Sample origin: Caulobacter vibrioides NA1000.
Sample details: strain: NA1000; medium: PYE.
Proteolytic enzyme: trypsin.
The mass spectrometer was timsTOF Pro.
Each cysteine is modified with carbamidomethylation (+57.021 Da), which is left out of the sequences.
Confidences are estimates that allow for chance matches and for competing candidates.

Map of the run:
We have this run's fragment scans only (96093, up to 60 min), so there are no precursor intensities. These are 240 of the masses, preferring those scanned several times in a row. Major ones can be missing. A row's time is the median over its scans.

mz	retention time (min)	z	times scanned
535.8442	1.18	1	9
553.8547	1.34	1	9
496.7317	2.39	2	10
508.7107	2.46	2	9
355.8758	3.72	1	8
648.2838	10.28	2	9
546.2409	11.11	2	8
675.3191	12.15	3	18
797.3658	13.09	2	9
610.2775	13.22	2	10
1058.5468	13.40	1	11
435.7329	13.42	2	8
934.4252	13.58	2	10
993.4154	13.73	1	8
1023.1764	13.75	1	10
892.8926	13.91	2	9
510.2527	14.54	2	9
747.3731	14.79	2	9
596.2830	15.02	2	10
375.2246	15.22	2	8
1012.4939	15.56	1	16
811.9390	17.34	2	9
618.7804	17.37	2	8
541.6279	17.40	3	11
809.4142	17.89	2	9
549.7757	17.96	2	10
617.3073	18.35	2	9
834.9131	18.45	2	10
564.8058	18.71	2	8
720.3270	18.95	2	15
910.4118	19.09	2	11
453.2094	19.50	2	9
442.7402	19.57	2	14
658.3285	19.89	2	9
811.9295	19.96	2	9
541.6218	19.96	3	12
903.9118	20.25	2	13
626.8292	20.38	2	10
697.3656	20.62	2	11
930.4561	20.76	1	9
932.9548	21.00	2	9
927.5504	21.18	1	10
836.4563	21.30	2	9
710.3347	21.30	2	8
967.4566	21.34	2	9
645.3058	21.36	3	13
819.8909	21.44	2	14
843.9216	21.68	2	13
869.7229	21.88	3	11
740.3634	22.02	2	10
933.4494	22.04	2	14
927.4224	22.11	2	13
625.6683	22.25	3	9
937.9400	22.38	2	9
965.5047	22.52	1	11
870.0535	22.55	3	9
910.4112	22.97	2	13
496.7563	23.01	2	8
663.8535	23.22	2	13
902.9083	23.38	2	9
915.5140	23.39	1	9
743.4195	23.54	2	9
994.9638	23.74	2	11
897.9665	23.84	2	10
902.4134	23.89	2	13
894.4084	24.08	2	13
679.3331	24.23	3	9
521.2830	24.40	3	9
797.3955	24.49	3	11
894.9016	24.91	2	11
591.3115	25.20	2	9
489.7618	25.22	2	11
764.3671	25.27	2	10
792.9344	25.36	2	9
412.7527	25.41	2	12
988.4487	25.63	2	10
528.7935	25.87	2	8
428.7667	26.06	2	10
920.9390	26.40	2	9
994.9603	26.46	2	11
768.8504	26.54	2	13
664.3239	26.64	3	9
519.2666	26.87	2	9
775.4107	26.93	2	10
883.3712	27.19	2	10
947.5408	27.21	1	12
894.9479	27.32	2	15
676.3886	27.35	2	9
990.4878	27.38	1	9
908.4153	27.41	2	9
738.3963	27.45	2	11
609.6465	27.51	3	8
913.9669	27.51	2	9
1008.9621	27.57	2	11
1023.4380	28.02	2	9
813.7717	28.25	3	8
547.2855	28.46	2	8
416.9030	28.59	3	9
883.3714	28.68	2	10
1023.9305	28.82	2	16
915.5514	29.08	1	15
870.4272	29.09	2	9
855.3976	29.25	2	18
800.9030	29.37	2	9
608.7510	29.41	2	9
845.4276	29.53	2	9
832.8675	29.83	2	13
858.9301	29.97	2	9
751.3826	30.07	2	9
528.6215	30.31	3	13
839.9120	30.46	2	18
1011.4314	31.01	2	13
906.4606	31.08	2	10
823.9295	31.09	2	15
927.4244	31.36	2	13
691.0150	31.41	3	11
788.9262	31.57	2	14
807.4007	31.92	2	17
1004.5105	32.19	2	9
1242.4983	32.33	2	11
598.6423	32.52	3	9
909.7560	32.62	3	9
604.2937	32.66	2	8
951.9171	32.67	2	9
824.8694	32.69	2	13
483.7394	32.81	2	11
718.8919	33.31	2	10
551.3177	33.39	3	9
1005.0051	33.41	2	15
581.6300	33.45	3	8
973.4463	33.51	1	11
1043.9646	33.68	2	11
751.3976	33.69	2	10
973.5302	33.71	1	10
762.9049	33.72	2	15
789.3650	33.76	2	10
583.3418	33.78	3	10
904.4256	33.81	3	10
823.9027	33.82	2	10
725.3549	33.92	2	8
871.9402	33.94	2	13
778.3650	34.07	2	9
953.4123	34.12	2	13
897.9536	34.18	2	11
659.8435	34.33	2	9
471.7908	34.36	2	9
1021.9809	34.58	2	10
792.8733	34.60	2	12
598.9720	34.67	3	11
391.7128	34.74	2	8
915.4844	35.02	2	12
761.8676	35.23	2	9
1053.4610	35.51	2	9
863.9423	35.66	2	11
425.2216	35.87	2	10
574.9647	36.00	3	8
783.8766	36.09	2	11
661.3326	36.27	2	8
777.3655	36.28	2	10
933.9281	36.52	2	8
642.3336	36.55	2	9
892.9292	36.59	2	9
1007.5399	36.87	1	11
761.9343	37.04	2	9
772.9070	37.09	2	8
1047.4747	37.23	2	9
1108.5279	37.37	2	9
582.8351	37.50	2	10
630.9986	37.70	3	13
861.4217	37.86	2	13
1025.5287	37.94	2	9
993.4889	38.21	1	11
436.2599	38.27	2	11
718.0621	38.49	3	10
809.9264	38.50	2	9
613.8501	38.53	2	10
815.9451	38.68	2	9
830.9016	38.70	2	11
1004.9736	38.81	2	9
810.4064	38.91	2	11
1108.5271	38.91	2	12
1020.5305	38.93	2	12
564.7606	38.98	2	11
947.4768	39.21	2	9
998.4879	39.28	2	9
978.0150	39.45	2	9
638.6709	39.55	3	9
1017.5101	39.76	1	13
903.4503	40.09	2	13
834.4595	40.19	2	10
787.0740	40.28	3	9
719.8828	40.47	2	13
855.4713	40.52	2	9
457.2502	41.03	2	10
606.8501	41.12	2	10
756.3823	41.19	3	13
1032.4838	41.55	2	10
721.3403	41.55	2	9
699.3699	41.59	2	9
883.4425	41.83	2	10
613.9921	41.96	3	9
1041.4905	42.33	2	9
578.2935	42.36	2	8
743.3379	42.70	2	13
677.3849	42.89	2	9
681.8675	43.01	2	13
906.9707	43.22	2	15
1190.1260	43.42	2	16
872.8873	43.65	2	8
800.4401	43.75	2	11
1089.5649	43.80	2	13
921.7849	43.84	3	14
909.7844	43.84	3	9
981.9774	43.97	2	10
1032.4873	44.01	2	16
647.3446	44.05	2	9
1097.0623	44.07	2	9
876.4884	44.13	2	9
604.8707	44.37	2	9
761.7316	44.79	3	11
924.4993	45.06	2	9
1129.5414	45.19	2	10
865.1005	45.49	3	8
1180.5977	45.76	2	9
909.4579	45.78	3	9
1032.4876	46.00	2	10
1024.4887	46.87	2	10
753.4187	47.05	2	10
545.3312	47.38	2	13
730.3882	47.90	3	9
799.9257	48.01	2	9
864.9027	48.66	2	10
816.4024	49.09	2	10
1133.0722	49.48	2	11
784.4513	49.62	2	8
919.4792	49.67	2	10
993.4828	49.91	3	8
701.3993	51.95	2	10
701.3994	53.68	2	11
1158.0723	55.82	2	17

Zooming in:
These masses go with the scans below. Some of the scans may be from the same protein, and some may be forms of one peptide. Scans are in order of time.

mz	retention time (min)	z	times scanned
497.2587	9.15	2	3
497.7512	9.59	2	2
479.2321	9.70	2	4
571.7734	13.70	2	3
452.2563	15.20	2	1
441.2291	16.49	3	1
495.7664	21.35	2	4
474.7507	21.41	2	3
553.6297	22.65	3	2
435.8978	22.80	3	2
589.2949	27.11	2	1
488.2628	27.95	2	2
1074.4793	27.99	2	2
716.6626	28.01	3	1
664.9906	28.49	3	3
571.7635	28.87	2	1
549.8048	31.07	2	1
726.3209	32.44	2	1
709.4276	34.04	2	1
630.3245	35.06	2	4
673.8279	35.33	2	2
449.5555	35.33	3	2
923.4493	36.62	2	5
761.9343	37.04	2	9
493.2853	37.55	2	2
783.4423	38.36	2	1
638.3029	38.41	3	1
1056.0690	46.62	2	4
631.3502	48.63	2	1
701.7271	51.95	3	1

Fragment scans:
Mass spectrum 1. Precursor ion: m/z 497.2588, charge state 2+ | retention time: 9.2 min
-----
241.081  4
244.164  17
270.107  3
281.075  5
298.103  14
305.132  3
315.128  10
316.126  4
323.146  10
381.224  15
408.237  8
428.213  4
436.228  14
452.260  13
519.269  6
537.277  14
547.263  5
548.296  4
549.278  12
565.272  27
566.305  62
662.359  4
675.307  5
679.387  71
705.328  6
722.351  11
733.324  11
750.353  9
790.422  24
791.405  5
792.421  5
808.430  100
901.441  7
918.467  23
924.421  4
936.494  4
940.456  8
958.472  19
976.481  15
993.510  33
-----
Peak assignments: y2 +PK (244.16), y3 +H (381.22), y4 +A (452.26), y5 +N (566.31), y6 +L (679.39), y7 +E (808.43), y8 +Q (936.49), b3 +GQE (315.13), b4 +L (428.21), b7 +NAH (750.35), y5-NH3 (549.28), y6-NH3 (662.36), y7-H2O (790.42), y7-NH3 (791.41), y8-H2O (918.47), b3-NH3 (298.10), b7-NH3 (733.32), a7 (722.35), parent (993.51), internal NAH (323.15), internal LNAH (436.23)
Top candidate: GQELNAHPK
Confidence in the match: 0.99
Source protein: Pyridoxine/pyridoxamine 5'-phosphate oxidase (pdxH, B8H292)

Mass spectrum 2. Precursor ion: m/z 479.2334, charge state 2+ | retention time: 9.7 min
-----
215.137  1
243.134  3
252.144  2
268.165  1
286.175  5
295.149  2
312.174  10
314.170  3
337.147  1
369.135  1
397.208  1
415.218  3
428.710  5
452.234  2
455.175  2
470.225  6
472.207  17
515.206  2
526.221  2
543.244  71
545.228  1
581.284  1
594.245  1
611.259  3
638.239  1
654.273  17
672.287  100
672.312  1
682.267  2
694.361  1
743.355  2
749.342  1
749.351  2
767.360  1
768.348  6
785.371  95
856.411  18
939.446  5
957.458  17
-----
Peak assignments: y2 +HR (312.17), y3 +C (472.21), y4 +A (543.24), y5 +E (672.29), y6 +L (785.37), y7 +A (856.41), y7(2+) (428.71), b3 +TAL (286.18), b4 +E (415.22), y2-NH3 (295.15), y3-NH3 (455.18), y4-NH3 (526.22), y5-H2O (654.27), y6-H2O (767.36), y6-NH3 (768.35), b3-H2O (268.17), b4-H2O (397.21), parent-H2O(2+) (470.23), parent (957.46), internal LE-CO (215.14), internal LE (243.13), internal ALE (314.17), internal ACH (369.14)
Top candidate: TALEACHR
Confidence in the match: 0.99
Source protein: S-(hydroxymethyl)glutathione dehydrogenase (CCNA_02601, A0A0H3CCJ0)

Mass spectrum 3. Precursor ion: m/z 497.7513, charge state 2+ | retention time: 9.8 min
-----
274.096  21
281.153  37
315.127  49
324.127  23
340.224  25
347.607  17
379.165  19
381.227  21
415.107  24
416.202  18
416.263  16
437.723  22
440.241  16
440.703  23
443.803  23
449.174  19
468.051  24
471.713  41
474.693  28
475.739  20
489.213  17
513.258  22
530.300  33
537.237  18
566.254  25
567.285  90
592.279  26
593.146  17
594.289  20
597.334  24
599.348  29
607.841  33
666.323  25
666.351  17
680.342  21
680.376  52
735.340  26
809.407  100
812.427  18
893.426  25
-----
Against scan 1, the neutral mass is about 0.99 Da heavier. Recurring here: that scan's b3 and y3. Shifted by that mass: scan 1's y5 to 567.29, y6 to 680.38, y7 to 809.41.
Peak assignments: y3 +HPK (381.23), y5 +N(deam)A (567.29), y6 +L (680.38), y7 +E (809.41), b3 +GQE (315.13), internal N(deam)AH (324.13)
Top candidate: GQELN(deam)AHPK
Confidence in the match: 0.75
Source protein: Pyridoxine/pyridoxamine 5'-phosphate oxidase (pdxH, B8H292), if the peptide is right

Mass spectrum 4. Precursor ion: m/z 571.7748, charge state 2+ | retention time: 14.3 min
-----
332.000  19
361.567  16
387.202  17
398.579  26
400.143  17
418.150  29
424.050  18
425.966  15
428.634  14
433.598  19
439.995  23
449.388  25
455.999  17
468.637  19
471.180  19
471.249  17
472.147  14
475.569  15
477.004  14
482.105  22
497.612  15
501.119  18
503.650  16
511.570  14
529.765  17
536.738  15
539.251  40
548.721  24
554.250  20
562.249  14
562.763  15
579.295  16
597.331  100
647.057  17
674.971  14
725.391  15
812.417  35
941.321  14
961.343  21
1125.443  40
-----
Peak assignments: y3 +PDR (387.20), y5 +PL (597.33), y6 +Q (725.39), y7 +S (812.42), b4 (418.15), b4-H2O (400.14), parent-H2O(2+) (562.76)
Top candidate: SDQSQPLPDR
Confidence in the match: 0.80
Source protein: Pyridoxine/pyridoxamine 5'-phosphate oxidase (pdxH, B8H292), if the peptide is right

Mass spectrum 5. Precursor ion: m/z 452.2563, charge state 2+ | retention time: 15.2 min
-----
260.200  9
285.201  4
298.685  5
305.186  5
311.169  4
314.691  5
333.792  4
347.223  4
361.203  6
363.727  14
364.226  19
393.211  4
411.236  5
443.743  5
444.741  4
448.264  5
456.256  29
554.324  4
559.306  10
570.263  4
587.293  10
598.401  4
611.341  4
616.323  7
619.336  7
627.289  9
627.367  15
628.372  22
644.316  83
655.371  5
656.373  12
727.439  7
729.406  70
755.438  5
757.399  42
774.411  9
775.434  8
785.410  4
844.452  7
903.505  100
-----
Peak assignments: y2 +LK (260.20), y4 +MG (448.26), b4 (456.26), b5 +M (587.29), b6 +G (644.32), b7 +L (757.40), y7-H2O (729.41), b5-NH3 (570.26), b6-NH3 (627.29), a6 (616.32), parent-NH3(2+) (443.74), parent (903.51)
Top candidate: RVAEMGLK
Confidence in the match: 0.95
Source protein: Pyridoxine/pyridoxamine 5'-phosphate oxidase (pdxH, B8H292)

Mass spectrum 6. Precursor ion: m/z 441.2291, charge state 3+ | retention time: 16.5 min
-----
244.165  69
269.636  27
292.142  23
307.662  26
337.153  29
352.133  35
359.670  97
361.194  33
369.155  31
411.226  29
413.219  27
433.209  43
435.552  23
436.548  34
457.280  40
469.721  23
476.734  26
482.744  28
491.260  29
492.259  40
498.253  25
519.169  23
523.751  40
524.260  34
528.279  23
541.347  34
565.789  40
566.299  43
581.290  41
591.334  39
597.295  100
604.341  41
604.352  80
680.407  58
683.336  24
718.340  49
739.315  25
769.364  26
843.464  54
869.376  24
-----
Peak assignments: y2 +PK (244.17), y4 +VN (457.28), y5 +F (604.34), y9(2+) (523.75), y10(2+) +F (597.30), b6 (718.34), b6(2+) (359.67), b7(2+) +F (433.21), b8(2+) +V (482.74), y7-NH3(2+) (413.22), parent-NH3(3+) (435.55), internal FGM(ox) (352.13)
Top candidate: KFGM(ox)THFVNPK
Confidence in the match: 0.99
Source protein: S-(hydroxymethyl)glutathione dehydrogenase (CCNA_02601, A0A0H3CCJ0)

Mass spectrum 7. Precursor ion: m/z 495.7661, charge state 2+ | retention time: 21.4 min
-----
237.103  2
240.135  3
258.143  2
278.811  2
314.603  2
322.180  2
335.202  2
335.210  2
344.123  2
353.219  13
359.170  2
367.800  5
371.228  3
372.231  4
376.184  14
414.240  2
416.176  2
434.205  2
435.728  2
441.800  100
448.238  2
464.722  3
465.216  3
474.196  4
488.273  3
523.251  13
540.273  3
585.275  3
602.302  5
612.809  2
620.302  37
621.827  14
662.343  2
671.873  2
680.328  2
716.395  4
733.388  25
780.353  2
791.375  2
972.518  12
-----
Peak assignments: y4 (376.18), y5 +F (523.25), y6 +P (620.30), y7 +L (733.39), b2 +EK (258.14), b3 +L (371.23), b2-H2O (240.14), b3-H2O (353.22), internal PFGG (359.17), internal PFGGD (474.20)
Top candidate: EKLPFGGDK
Confidence in the match: 0.99
Source protein: DUF1353 domain-containing protein (CCNA_00218, A0A0H3C324)

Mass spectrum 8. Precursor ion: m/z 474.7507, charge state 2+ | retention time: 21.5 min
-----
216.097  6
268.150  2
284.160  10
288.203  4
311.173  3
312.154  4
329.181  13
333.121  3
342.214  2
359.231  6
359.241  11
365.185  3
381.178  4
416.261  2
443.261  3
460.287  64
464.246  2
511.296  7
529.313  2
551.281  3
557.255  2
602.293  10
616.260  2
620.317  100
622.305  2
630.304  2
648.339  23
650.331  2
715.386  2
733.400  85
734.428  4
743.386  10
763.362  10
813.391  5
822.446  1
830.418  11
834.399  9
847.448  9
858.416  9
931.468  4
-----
Peak assignments: y2 +IR (288.20), y3 +A (359.24), y4 +T (460.29), y5 +C (620.32), y6 +L (733.40), y7 +N (847.45), b2 +TN (216.10), b3 +L (329.18), y3-NH3 (342.21), y4-NH3 (443.26), y6-H2O (715.39), y7-NH3 (830.42), b3-H2O (311.17), b3-NH3 (312.15), internal CTA (333.12)
Top candidate: TNLCTAIR
Confidence in the match: 0.99
Source protein: S-(hydroxymethyl)glutathione dehydrogenase (CCNA_02601, A0A0H3CCJ0)
Another precursor seems to contribute: LADPSVSMK, 2+, precursor 474.25. Ions: y3 (365.19), y5 (551.28), y6 (648.34), y7 (763.36), y8 (834.40)

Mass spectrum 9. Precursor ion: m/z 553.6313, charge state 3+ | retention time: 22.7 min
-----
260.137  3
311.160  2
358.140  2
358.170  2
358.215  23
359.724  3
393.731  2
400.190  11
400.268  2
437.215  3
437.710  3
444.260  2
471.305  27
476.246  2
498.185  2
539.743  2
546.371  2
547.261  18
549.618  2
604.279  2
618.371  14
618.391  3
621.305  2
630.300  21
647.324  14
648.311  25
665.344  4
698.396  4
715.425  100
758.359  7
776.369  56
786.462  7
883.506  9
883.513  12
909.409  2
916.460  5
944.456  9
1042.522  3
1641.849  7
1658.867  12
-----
Peak assignments: y3 +KPR (400.27), y4 +A (471.31), y5 +F (618.37), y6 +P (715.43), y6(2+) (358.22), y7 +A (786.46), y7(2+) (393.73), y8 +P (883.51), b3 +RQD (400.19), b4 +F (547.26), b5 +T (648.31), b6 +Q (776.37), b7(2+) +P (437.22), b8 +A (944.46), y6-NH3 (698.40), b6-H2O (758.36), b11-H2O(2+) (621.31), a8 (916.46), parent (1658.87), internal PFAK (444.26)
Top candidate: RQDFTQPAPFAKPR
Confidence in the match: 0.99
Source protein: DUF1353 domain-containing protein (CCNA_00218, A0A0H3C324)

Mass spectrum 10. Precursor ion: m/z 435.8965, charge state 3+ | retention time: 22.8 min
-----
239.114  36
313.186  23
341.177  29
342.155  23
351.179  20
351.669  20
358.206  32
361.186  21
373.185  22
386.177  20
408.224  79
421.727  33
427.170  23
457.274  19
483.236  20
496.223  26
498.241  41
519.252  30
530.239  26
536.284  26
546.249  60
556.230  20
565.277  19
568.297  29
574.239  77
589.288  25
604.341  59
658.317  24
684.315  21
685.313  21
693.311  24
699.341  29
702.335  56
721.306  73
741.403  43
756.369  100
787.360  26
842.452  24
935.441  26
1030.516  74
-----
Against scan 6, this peptide measures about 16.00 Da lighter. Recurring here: scan 6's y4 and y5. Shifted by that mass, divided by the ion's charge: scan 6's b6 to 702.34, b6(2+) to 351.67, y10(2+) to 589.29.
Peak assignments: y3 +NPK (358.21), y4 +V (457.27), y5 +F (604.34), y6 +H (741.40), y7 +T (842.45), y7(2+) (421.73), y9 +GM (1030.52), y10(2+) +F (589.29), b5 (565.28), b6 +H (702.34), b6(2+) (351.67), y3-NH3 (341.18), b6-NH3 (685.31), internal FVN (361.19), internal THF (386.18), internal GMTH (427.17), internal HFVN (498.24)
Top candidate: KFGMTHFVNPK
Confidence in the match: 0.99
Source protein: S-(hydroxymethyl)glutathione dehydrogenase (CCNA_02601, A0A0H3CCJ0)

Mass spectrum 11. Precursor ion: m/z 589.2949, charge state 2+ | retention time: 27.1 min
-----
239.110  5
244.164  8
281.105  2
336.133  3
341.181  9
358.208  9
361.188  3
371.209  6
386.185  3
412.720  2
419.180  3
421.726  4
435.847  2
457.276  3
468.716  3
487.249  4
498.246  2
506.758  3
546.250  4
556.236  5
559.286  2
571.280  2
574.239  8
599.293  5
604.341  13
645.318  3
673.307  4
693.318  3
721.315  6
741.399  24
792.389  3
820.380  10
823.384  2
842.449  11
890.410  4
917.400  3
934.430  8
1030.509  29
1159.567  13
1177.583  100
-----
Against scan 10, this peptide measures about 128.09 Da lighter. Shared peaks include that scan's y3, y4, y5, y6, y7, y7(2+) and y9. Moved by the same mass: scan 10's b6 to 574.24 (b5 here).
Peak assignments: y2 +PK (244.16), y3 +N (358.21), y4 +V (457.28), y5 +F (604.34), y6 +H (741.40), y6(2+) (371.21), y7 +T (842.45), y7(2+) (421.73), y8(2+) +M (487.25), y9 +G (1030.51), b3 +FGM (336.13), b5 +TH (574.24), b6 +F (721.32), b7 +V (820.38), b8 +N (934.43), y3-NH3 (341.18), y7-H2O(2+) (412.72), y9-H2O(2+) (506.76), b4-H2O (419.18), b5-H2O (556.24), b8-NH3 (917.40), a5 (546.25), a6 (693.32), parent (1177.58), internal FVN (361.19), internal HFVN (498.25)
Top candidate: FGMTHFVNPK
Confidence in the match: 0.99
Source protein: S-(hydroxymethyl)glutathione dehydrogenase (CCNA_02601, A0A0H3CCJ0)

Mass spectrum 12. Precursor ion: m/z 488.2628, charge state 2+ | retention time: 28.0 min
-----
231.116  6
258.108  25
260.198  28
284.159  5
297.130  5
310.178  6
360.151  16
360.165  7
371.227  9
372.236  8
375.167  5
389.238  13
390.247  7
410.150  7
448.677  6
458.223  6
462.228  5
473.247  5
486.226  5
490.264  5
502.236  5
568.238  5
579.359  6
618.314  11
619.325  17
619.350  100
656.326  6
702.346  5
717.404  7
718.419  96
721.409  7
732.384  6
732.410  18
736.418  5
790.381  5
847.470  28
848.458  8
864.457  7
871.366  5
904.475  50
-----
Peak assignments: y2 +IK (260.20), y3 +E (389.24), y5 +MV (619.35), y5(2+) (310.18), y6 +V (718.42), y7 +E (847.47), y8 +G (904.48), b3 +AGE (258.11), y3-H2O (371.23), internal VM (231.12), internal MVEI (473.25)
Top candidate: AGEVMVEIK
Confidence in the match: 0.99
Source protein: S-(hydroxymethyl)glutathione dehydrogenase (CCNA_02601, A0A0H3CCJ0)

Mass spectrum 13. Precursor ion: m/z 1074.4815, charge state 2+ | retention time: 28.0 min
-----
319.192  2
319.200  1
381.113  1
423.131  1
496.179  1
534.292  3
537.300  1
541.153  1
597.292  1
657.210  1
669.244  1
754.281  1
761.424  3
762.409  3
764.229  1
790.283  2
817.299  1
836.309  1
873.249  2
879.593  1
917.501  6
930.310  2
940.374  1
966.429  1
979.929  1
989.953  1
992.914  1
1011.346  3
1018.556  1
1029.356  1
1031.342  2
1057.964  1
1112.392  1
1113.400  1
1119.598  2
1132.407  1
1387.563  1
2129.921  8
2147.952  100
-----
Peak assignments: y3 +TAK (319.20), y5 +TN (534.29), y8 +GAV (761.42), y10 +GV (917.50), y11 +T (1018.56), y12 +T (1119.60), b4 (496.18), b9 (1029.36), b13 (1387.56), y19-NH3(2+) (979.93), b9-H2O (1011.35), b10-H2O (1112.39), parent (2147.95), b10-H2O iso1 (1113.40)
Top candidate: TACYCGCGVTTGVGAVTNTAK
Confidence in the match: 0.90
Source protein: S-(hydroxymethyl)glutathione dehydrogenase (CCNA_02601, A0A0H3CCJ0)

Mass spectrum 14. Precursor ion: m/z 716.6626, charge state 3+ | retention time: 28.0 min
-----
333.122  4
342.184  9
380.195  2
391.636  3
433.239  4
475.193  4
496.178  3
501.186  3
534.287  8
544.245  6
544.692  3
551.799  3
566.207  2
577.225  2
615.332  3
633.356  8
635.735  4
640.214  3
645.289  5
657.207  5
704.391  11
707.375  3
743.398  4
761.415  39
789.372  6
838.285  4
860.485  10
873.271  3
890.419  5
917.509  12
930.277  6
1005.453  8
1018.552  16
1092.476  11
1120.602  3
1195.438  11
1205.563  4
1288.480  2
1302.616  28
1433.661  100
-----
The same neutral mass as scan 13, at another charge and at about the same time. Shared peaks include scan 13's b4, y5, y8, y10 and y11.
Peak assignments: y4 (433.24), y5 +T (534.29), y6 +V (633.36), y7 +A (704.39), y8 +G (761.42), y9 +V (860.49), y10 +G (917.51), y11 +T (1018.55), b3 +TAC (333.12), b4 +Y (496.18), b7 +CGC (873.27), b8 +G (930.28), b12 (1288.48), y8-H2O (743.40), y12-NH3(2+) (551.80)
Top candidate: TACYCGCGVTTGVGAVTNTAK
Confidence in the match: 0.90
Source protein: S-(hydroxymethyl)glutathione dehydrogenase (CCNA_02601, A0A0H3CCJ0)
Another precursor seems to contribute: MPISDTGDELEAR, 2+, precursor 717.33. Ions: b3 (342.18), b5 (544.25), b6 (645.29), y7 (789.37), y8 (890.42), y9 (1005.45), y10 (1092.48), y11 (1205.56), y12 (1302.62)

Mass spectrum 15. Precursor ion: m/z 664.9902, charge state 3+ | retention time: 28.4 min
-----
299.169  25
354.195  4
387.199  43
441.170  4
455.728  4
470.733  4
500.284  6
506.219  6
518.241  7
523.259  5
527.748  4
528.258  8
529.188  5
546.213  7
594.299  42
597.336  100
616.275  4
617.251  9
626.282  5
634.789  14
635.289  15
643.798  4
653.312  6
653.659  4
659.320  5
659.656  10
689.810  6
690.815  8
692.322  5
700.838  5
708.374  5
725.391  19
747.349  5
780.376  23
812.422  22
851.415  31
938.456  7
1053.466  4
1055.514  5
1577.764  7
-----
Peak assignments: y3 +PDR (387.20), y4 +L (500.28), y5 +P (597.34), y5(2+) (299.17), y6 +Q (725.39), y7 +S (812.42), y9 +DQ (1055.51), y9(2+) (528.26), b5 (523.26), b6 +A (594.30), b7 +W (780.38), b8 +A (851.42), b9 +S (938.46), b10 +D (1053.47), b12(2+) +QS (634.79), b14(2+) +QP (747.35), y6-NH3 (708.37), y6-H2O(2+) (354.20), b10-H2O(2+) (518.24), b12-NH3(2+) (626.28), b13-H2O(2+) (689.81), parent-NH3(3+) (659.32), b12(2+) iso1 (635.29), parent-NH3(3+) iso1 (659.66)
Top candidate: HSQIGAWASDQSQPLPDR
Confidence in the match: 0.99
Source protein: Pyridoxine/pyridoxamine 5'-phosphate oxidase (pdxH, B8H292)

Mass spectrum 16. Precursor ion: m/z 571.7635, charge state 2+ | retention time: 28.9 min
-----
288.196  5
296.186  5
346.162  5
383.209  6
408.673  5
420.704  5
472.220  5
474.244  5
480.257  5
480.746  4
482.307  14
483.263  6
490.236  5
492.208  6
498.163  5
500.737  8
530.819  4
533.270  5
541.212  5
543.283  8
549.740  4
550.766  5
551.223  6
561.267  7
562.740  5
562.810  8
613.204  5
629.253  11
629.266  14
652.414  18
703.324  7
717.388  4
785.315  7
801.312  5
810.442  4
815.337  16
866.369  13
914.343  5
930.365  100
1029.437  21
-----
Peak assignments: y5 (629.27), y6 +W (815.34), y7 +D (930.37), y8 +V (1029.44), y7-CH4SO (866.37)
Top candidate: IVDWYM(ox)DGK
Confidence in the match: 0.99
Source protein: S-(hydroxymethyl)glutathione dehydrogenase (CCNA_02601, A0A0H3CCJ0)

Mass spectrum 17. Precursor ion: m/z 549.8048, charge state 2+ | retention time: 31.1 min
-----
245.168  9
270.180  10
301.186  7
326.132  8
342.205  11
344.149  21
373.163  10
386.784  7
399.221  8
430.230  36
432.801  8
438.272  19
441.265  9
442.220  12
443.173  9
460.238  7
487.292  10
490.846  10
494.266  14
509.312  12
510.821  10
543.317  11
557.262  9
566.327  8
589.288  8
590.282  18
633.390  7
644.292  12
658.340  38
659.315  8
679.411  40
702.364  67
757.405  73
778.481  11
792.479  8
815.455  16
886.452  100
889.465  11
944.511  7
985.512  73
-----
Peak assignments: y3 +GPK (301.19), y4 +E (430.23), y5 +L (543.32), y6 +D (658.34), y7 +V (757.41), y8 +E (886.45), y9 +V (985.51), b3 +IVE (342.21), b4 +V (441.27)
Top candidate: IVEVDLEGPK
Confidence in the match: 0.99
Source protein: S-(hydroxymethyl)glutathione dehydrogenase (CCNA_02601, A0A0H3CCJ0)

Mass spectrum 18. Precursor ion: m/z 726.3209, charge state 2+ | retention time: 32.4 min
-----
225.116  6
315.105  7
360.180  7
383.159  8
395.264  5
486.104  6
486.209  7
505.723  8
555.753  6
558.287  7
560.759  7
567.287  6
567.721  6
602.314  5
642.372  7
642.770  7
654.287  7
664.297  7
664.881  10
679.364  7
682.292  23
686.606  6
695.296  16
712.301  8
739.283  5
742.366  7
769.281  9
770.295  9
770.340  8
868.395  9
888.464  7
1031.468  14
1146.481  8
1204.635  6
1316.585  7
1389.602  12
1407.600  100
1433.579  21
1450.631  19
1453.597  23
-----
Peak assignments: none made
Top candidate: no confident match

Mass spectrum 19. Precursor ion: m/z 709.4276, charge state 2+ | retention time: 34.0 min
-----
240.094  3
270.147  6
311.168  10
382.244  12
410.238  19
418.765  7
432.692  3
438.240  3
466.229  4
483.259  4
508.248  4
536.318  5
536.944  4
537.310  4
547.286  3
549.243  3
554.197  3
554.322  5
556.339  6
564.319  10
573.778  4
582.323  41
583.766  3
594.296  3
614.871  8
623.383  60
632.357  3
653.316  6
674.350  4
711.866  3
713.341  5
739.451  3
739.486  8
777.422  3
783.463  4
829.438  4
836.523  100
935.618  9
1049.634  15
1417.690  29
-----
Peak assignments: y8 (836.52), y8(2+) (418.77), y10 +NV (1049.63), y12(2+) +PV (623.38), b3 +TAP (270.15), b5 +VN (483.26), b6 +V (582.32), y12-NH3(2+) (614.87), b5-NH3 (466.23), b6-H2O (564.32), internal PVNV (410.24)
Top candidate: TAPVNVPPPVVVTK
Confidence in the match: 0.90
Source protein: DUF1353 domain-containing protein (CCNA_00218, A0A0H3C324)

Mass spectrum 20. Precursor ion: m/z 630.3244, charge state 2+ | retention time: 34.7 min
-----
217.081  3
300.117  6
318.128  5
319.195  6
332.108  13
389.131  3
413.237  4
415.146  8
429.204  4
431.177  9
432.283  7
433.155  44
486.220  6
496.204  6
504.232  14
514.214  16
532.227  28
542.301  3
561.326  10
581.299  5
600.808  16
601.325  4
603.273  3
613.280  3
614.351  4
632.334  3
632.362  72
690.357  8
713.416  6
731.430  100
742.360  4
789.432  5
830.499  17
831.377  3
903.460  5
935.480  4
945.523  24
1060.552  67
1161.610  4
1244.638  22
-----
Peak assignments: y6 (690.36), y7 +V (789.43), y8 +N (903.46)
Top candidate: VDAANVVDFGPR
Confidence in the match: 0.90
Source protein: DUF484 domain-containing protein (CCNA_00350, A0A0H3C6L2)

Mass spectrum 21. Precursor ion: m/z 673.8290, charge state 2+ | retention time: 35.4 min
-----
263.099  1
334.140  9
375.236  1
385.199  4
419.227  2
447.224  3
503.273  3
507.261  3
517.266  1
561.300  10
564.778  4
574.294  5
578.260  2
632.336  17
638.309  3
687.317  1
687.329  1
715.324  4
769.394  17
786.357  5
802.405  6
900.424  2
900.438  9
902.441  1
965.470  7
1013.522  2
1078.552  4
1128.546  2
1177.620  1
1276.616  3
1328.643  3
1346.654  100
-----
Peak assignments: y3 +SIR (375.24), y5 +GE (561.30), y6 +A (632.34), y7 +H (769.39), y7(2+) (385.20), y8 +M (900.44), y9 +L (1013.52), y9(2+) (507.26), y10 +D (1128.55), y10(2+) (564.78), y11(2+) +F (638.31), b3 +AFD (334.14), b4 +L (447.22), b5 +M (578.26), b6 +H (715.32), b7 +A (786.36), a4 (419.23), a6 (687.33), parent (1346.65)
Top candidate: AFDLMHAGESIR
Confidence in the match: 0.99
Source protein: S-(hydroxymethyl)glutathione dehydrogenase (CCNA_02601, A0A0H3CCJ0)
Another precursor seems to contribute: AVVLYEVGENVR, 2+, precursor 674.37. Ions: y5 (574.29), y7 (802.41), y8 (965.47), y9 (1078.55), y10 (1177.62)

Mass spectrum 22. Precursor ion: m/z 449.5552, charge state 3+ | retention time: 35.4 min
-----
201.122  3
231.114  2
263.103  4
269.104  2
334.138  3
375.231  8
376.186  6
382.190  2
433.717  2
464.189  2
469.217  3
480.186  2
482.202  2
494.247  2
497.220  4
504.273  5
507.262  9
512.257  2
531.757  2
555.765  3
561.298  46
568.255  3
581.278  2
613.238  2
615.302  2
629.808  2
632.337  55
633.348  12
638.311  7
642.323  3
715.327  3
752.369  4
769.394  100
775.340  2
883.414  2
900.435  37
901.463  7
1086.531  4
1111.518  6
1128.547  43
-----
Same neutral mass as scan 21, in a different charge state and at about the same time. The peaks in common include that scan's y3, y5, y6, y7, y8, y9(2+), y10 and y11(2+).
Peak assignments: y3 +SIR (375.23), y4 +E (504.27), y5 +G (561.30), y6 +A (632.34), y7 +H (769.39), y8 +M (900.44), y9(2+) +L (507.26), y10 +D (1128.55), y11(2+) +F (638.31), b3 +AFD (334.14), b6 +LMH (715.33), y6-NH3 (615.30), y7-NH3 (752.37), y8-NH3 (883.41), y10-NH3 (1111.52), y10-H2O(2+) (555.77), internal SI (201.12), internal FD (263.10), internal MH (269.10), internal FDL (376.19), internal LMH (382.19), internal DLMH (497.22)
Top candidate: AFDLMHAGESIR
Confidence in the match: 0.99
Source protein: S-(hydroxymethyl)glutathione dehydrogenase (CCNA_02601, A0A0H3CCJ0)

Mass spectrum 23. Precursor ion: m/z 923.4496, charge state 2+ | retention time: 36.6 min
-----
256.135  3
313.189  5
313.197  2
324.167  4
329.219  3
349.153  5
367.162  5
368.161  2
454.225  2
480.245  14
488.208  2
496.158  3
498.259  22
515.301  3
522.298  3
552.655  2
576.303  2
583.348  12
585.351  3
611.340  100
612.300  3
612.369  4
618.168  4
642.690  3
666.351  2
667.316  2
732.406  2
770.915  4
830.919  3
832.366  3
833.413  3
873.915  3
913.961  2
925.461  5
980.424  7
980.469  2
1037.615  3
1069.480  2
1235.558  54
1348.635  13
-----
Peak assignments: y5 (667.32), y8 +PSE (980.42), y11 +PAS (1235.56), y12 +I (1348.64), b5 (498.26), b6 +I (611.34), b4-H2O (367.16), b5-H2O (480.25), a6 (583.35)
Top candidate: ADPTLIPASPSEDDYVR
Confidence in the match: 0.90
Source protein: Pyridoxine/pyridoxamine 5'-phosphate oxidase (pdxH, B8H292)

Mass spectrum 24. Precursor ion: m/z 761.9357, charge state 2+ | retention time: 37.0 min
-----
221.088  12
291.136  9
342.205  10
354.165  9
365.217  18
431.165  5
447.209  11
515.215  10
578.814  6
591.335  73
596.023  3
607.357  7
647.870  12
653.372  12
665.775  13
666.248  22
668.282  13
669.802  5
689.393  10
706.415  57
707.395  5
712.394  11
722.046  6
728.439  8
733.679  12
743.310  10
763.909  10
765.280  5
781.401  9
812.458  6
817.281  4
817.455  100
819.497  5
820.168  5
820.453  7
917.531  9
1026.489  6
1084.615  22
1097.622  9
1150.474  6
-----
Peak assignments: y8 (817.46), y11 +PAV (1084.62), y12(2+) +P (591.34), y13(2+) +L (647.87), b3 +IDL (342.21), b6 +PPA (607.36), b7 +V (706.42), internal PPAV (365.22)
Top candidate: IDLPPAVPPPPNAPK
Confidence in the match: 0.85
Source protein: ExbD-family protein (CCNA_00324, A0A0H3C4A4)

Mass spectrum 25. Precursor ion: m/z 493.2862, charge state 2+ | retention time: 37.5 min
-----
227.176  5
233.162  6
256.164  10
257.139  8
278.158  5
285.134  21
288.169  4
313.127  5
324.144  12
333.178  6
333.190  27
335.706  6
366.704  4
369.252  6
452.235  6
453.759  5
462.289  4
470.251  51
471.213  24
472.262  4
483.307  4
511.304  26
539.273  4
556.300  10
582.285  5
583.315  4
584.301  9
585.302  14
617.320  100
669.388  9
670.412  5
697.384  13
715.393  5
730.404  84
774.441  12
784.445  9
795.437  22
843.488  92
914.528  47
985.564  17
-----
Peak assignments: y2 +WK (333.19), y3 +H (470.25), y4 +F (617.32), y5 +L (730.40), y6 +L (843.49), y7 +A (914.53), b3 +AAL (256.16), b4 +L (369.25), parent (985.56), internal LL (227.18), internal FH-CO (257.14), internal FH (285.13), internal HW (324.14), internal FHW (471.21), internal LLFH (511.30), internal LFHW (584.30)
Top candidate: AALLFHWK
Confidence in the match: 0.99
Source protein: Pyridoxine/pyridoxamine 5'-phosphate oxidase (pdxH, B8H292)

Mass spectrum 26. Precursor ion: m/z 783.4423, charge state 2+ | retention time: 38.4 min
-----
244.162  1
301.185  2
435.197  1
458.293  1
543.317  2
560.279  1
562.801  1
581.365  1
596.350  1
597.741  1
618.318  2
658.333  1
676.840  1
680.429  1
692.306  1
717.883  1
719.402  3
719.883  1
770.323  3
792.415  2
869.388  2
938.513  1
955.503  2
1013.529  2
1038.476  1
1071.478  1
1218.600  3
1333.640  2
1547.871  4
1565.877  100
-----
Compared with scan 17, this peptide measures about 467.28 Da heavier. Shared peaks include that scan's y3, y5 and y6.
Peak assignments: y2 +PK (244.16), y3 +G (301.19), y5 +LE (543.32), y6 +D (658.33), y13(2+) (719.40), b5 (581.37), b6 +V (680.43), parent (1565.88)
Top candidate: KPLEIVEVDLEGPK
Confidence in the match: 0.90
Source protein: S-(hydroxymethyl)glutathione dehydrogenase (CCNA_02601, A0A0H3CCJ0)

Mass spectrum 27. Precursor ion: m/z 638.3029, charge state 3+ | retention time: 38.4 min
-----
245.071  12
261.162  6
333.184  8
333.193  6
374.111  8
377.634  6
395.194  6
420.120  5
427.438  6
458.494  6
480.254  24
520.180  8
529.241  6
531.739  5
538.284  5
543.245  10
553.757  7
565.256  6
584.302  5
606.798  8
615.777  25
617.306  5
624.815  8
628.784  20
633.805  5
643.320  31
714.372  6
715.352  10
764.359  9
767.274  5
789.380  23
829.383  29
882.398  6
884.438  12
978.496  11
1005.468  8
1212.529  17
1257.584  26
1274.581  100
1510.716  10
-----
Peak assignments: y3 +ASR (333.18), y4 +F (480.25), y5 +Y (643.32), y7 +DA (829.38), b9 (884.44), y8-H2O (882.40), y11-NH3 (1212.53)
Top candidate: GTVEPVTEAEADAYFASR
Confidence in the match: 0.90
Source protein: Pyridoxine/pyridoxamine 5'-phosphate oxidase (pdxH, B8H292)

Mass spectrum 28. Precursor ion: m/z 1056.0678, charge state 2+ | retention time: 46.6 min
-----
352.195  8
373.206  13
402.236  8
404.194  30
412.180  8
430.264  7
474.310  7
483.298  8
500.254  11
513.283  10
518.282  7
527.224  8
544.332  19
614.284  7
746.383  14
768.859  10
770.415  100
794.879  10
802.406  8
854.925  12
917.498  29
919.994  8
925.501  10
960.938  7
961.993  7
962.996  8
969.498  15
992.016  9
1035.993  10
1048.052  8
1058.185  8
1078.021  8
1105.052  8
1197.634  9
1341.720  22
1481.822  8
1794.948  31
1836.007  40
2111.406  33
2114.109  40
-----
Peak assignments: none made
Top candidate: unknown

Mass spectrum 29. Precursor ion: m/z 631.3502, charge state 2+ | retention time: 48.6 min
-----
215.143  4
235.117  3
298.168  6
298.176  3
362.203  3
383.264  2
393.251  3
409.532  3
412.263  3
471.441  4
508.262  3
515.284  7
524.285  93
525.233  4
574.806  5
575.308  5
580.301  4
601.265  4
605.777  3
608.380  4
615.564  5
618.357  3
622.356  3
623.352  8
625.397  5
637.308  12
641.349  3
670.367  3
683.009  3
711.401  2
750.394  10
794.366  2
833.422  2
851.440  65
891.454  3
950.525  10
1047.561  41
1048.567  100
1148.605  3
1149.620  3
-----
Peak assignments: y3 +FWR (508.26), y4 +E (637.31), y5 +I (750.39), y6 +T (851.44), y7 +V (950.53), y8 +P (1047.56), y8(2+) (524.29), y9 +T (1148.61), y9(2+) (574.81), b2 +IT (215.14), b6 (625.40), y6-H2O (833.42), y8-H2O(2+) (515.28), b4-H2O (393.25), parent-H2O(2+) (622.36), internal TPV (298.18), y9(2+) iso1 (575.31)
Top candidate: ITPVTIEFWR
Confidence in the match: 0.99
Source protein: Pyridoxine/pyridoxamine 5'-phosphate oxidase (pdxH, B8H292)

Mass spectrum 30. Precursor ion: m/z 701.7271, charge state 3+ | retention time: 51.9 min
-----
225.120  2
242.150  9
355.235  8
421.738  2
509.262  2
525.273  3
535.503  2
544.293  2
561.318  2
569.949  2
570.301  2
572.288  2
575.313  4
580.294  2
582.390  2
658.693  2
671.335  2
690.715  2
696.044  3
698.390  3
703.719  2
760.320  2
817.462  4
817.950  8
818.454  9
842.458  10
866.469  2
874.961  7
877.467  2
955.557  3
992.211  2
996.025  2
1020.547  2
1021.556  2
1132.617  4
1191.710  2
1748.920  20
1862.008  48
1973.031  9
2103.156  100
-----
Peak assignments: y7 (842.46), y7(2+) (421.74), y8 +L (955.56), y14(2+) (817.46), y15 +D (1748.92), y15(2+) (874.96), y16 +I (1862.01), b2 +IQ (242.15), b3 +I (355.24), b9(2+) (525.27), y15-NH3(2+) (866.47), y17-NH3 (1973.03), b2-NH3 (225.12), parent-NH3(3+) (696.04), parent (2103.16), internal PMITH (580.29)
Top candidate: IQIDPMITHVLPLEEINK
Confidence in the match: 0.90
Source protein: S-(hydroxymethyl)glutathione dehydrogenase (CCNA_02601, A0A0H3CCJ0)

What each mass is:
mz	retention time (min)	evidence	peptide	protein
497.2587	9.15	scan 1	GQELNAHPK	pdxH
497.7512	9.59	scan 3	GQELN(deam)AHPK (uncertain)	pdxH, if the peptide is right
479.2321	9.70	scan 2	TALEACHR	S-(hydroxymethyl)glutathione dehydrogenase (A0A0H3CCJ0)
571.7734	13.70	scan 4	SDQSQPLPDR (uncertain)	pdxH, if the peptide is right
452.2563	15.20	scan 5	RVAEMGLK	pdxH
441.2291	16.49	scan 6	KFGM(ox)THFVNPK	S-(hydroxymethyl)glutathione dehydrogenase (A0A0H3CCJ0)
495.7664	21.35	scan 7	EKLPFGGDK	DUF1353 domain-containing protein (A0A0H3C324)
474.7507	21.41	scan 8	TNLCTAIR	S-(hydroxymethyl)glutathione dehydrogenase (A0A0H3CCJ0)
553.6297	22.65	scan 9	RQDFTQPAPFAKPR	DUF1353 domain-containing protein (A0A0H3C324)
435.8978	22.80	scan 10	KFGMTHFVNPK	S-(hydroxymethyl)glutathione dehydrogenase (A0A0H3CCJ0)
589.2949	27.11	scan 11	FGMTHFVNPK	S-(hydroxymethyl)glutathione dehydrogenase (A0A0H3CCJ0)
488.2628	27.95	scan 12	AGEVMVEIK	S-(hydroxymethyl)glutathione dehydrogenase (A0A0H3CCJ0)
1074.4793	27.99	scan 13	TACYCGCGVTTGVGAVTNTAK	S-(hydroxymethyl)glutathione dehydrogenase (A0A0H3CCJ0)
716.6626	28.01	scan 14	TACYCGCGVTTGVGAVTNTAK	S-(hydroxymethyl)glutathione dehydrogenase (A0A0H3CCJ0)
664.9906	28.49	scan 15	HSQIGAWASDQSQPLPDR	pdxH
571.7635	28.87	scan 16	IVDWYM(ox)DGK	S-(hydroxymethyl)glutathione dehydrogenase (A0A0H3CCJ0)
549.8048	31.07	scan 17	IVEVDLEGPK	S-(hydroxymethyl)glutathione dehydrogenase (A0A0H3CCJ0)
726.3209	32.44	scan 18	unknown	-
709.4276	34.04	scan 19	TAPVNVPPPVVVTK	DUF1353 domain-containing protein (A0A0H3C324)
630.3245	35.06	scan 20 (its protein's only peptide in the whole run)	VDAANVVDFGPR	DUF484 domain-containing protein (A0A0H3C6L2) (rests on one peptide)
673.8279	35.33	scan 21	AFDLMHAGESIR	S-(hydroxymethyl)glutathione dehydrogenase (A0A0H3CCJ0)
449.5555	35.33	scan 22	AFDLMHAGESIR	S-(hydroxymethyl)glutathione dehydrogenase (A0A0H3CCJ0)
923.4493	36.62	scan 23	ADPTLIPASPSEDDYVR	pdxH
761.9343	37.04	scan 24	IDLPPAVPPPPNAPK	ExbD-family protein (A0A0H3C4A4)
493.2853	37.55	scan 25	AALLFHWK	pdxH
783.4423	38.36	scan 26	KPLEIVEVDLEGPK	S-(hydroxymethyl)glutathione dehydrogenase (A0A0H3CCJ0)
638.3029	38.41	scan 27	GTVEPVTEAEADAYFASR	pdxH
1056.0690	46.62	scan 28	unknown	-
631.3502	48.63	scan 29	ITPVTIEFWR	pdxH
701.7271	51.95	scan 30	IQIDPMITHVLPLEEINK	S-(hydroxymethyl)glutathione dehydrogenase (A0A0H3CCJ0)

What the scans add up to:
- Scans 1, 5, 15, 23, 25, 27 and 29: 7 peptides of Pyridoxine/pyridoxamine 5'-phosphate oxidase (pdxH, B8H292). These scans cover residues 3-19, 94-110, 120-137, 140-157, 163-170 and 187-196 of its 222 residues. Scans 3 and 4 may belong here too.
- Scans 2, 6, 8, 10, 11, 12, 13, 14, 16, 17, 21, 22, 26 and 30: 11 peptides of S-(hydroxymethyl)glutathione dehydrogenase (CCNA_02601, A0A0H3CCJ0). These scans cover residues 13-35, 103-110, 163-183, 229-239, 272-279 and 326-364 of its 369 residues.
- Scans 7, 9 and 19: 3 peptides of DUF1353 domain-containing protein (CCNA_00218, A0A0H3C324). These scans cover residues 176-189, 217-230 and 238-246 of its 248 residues.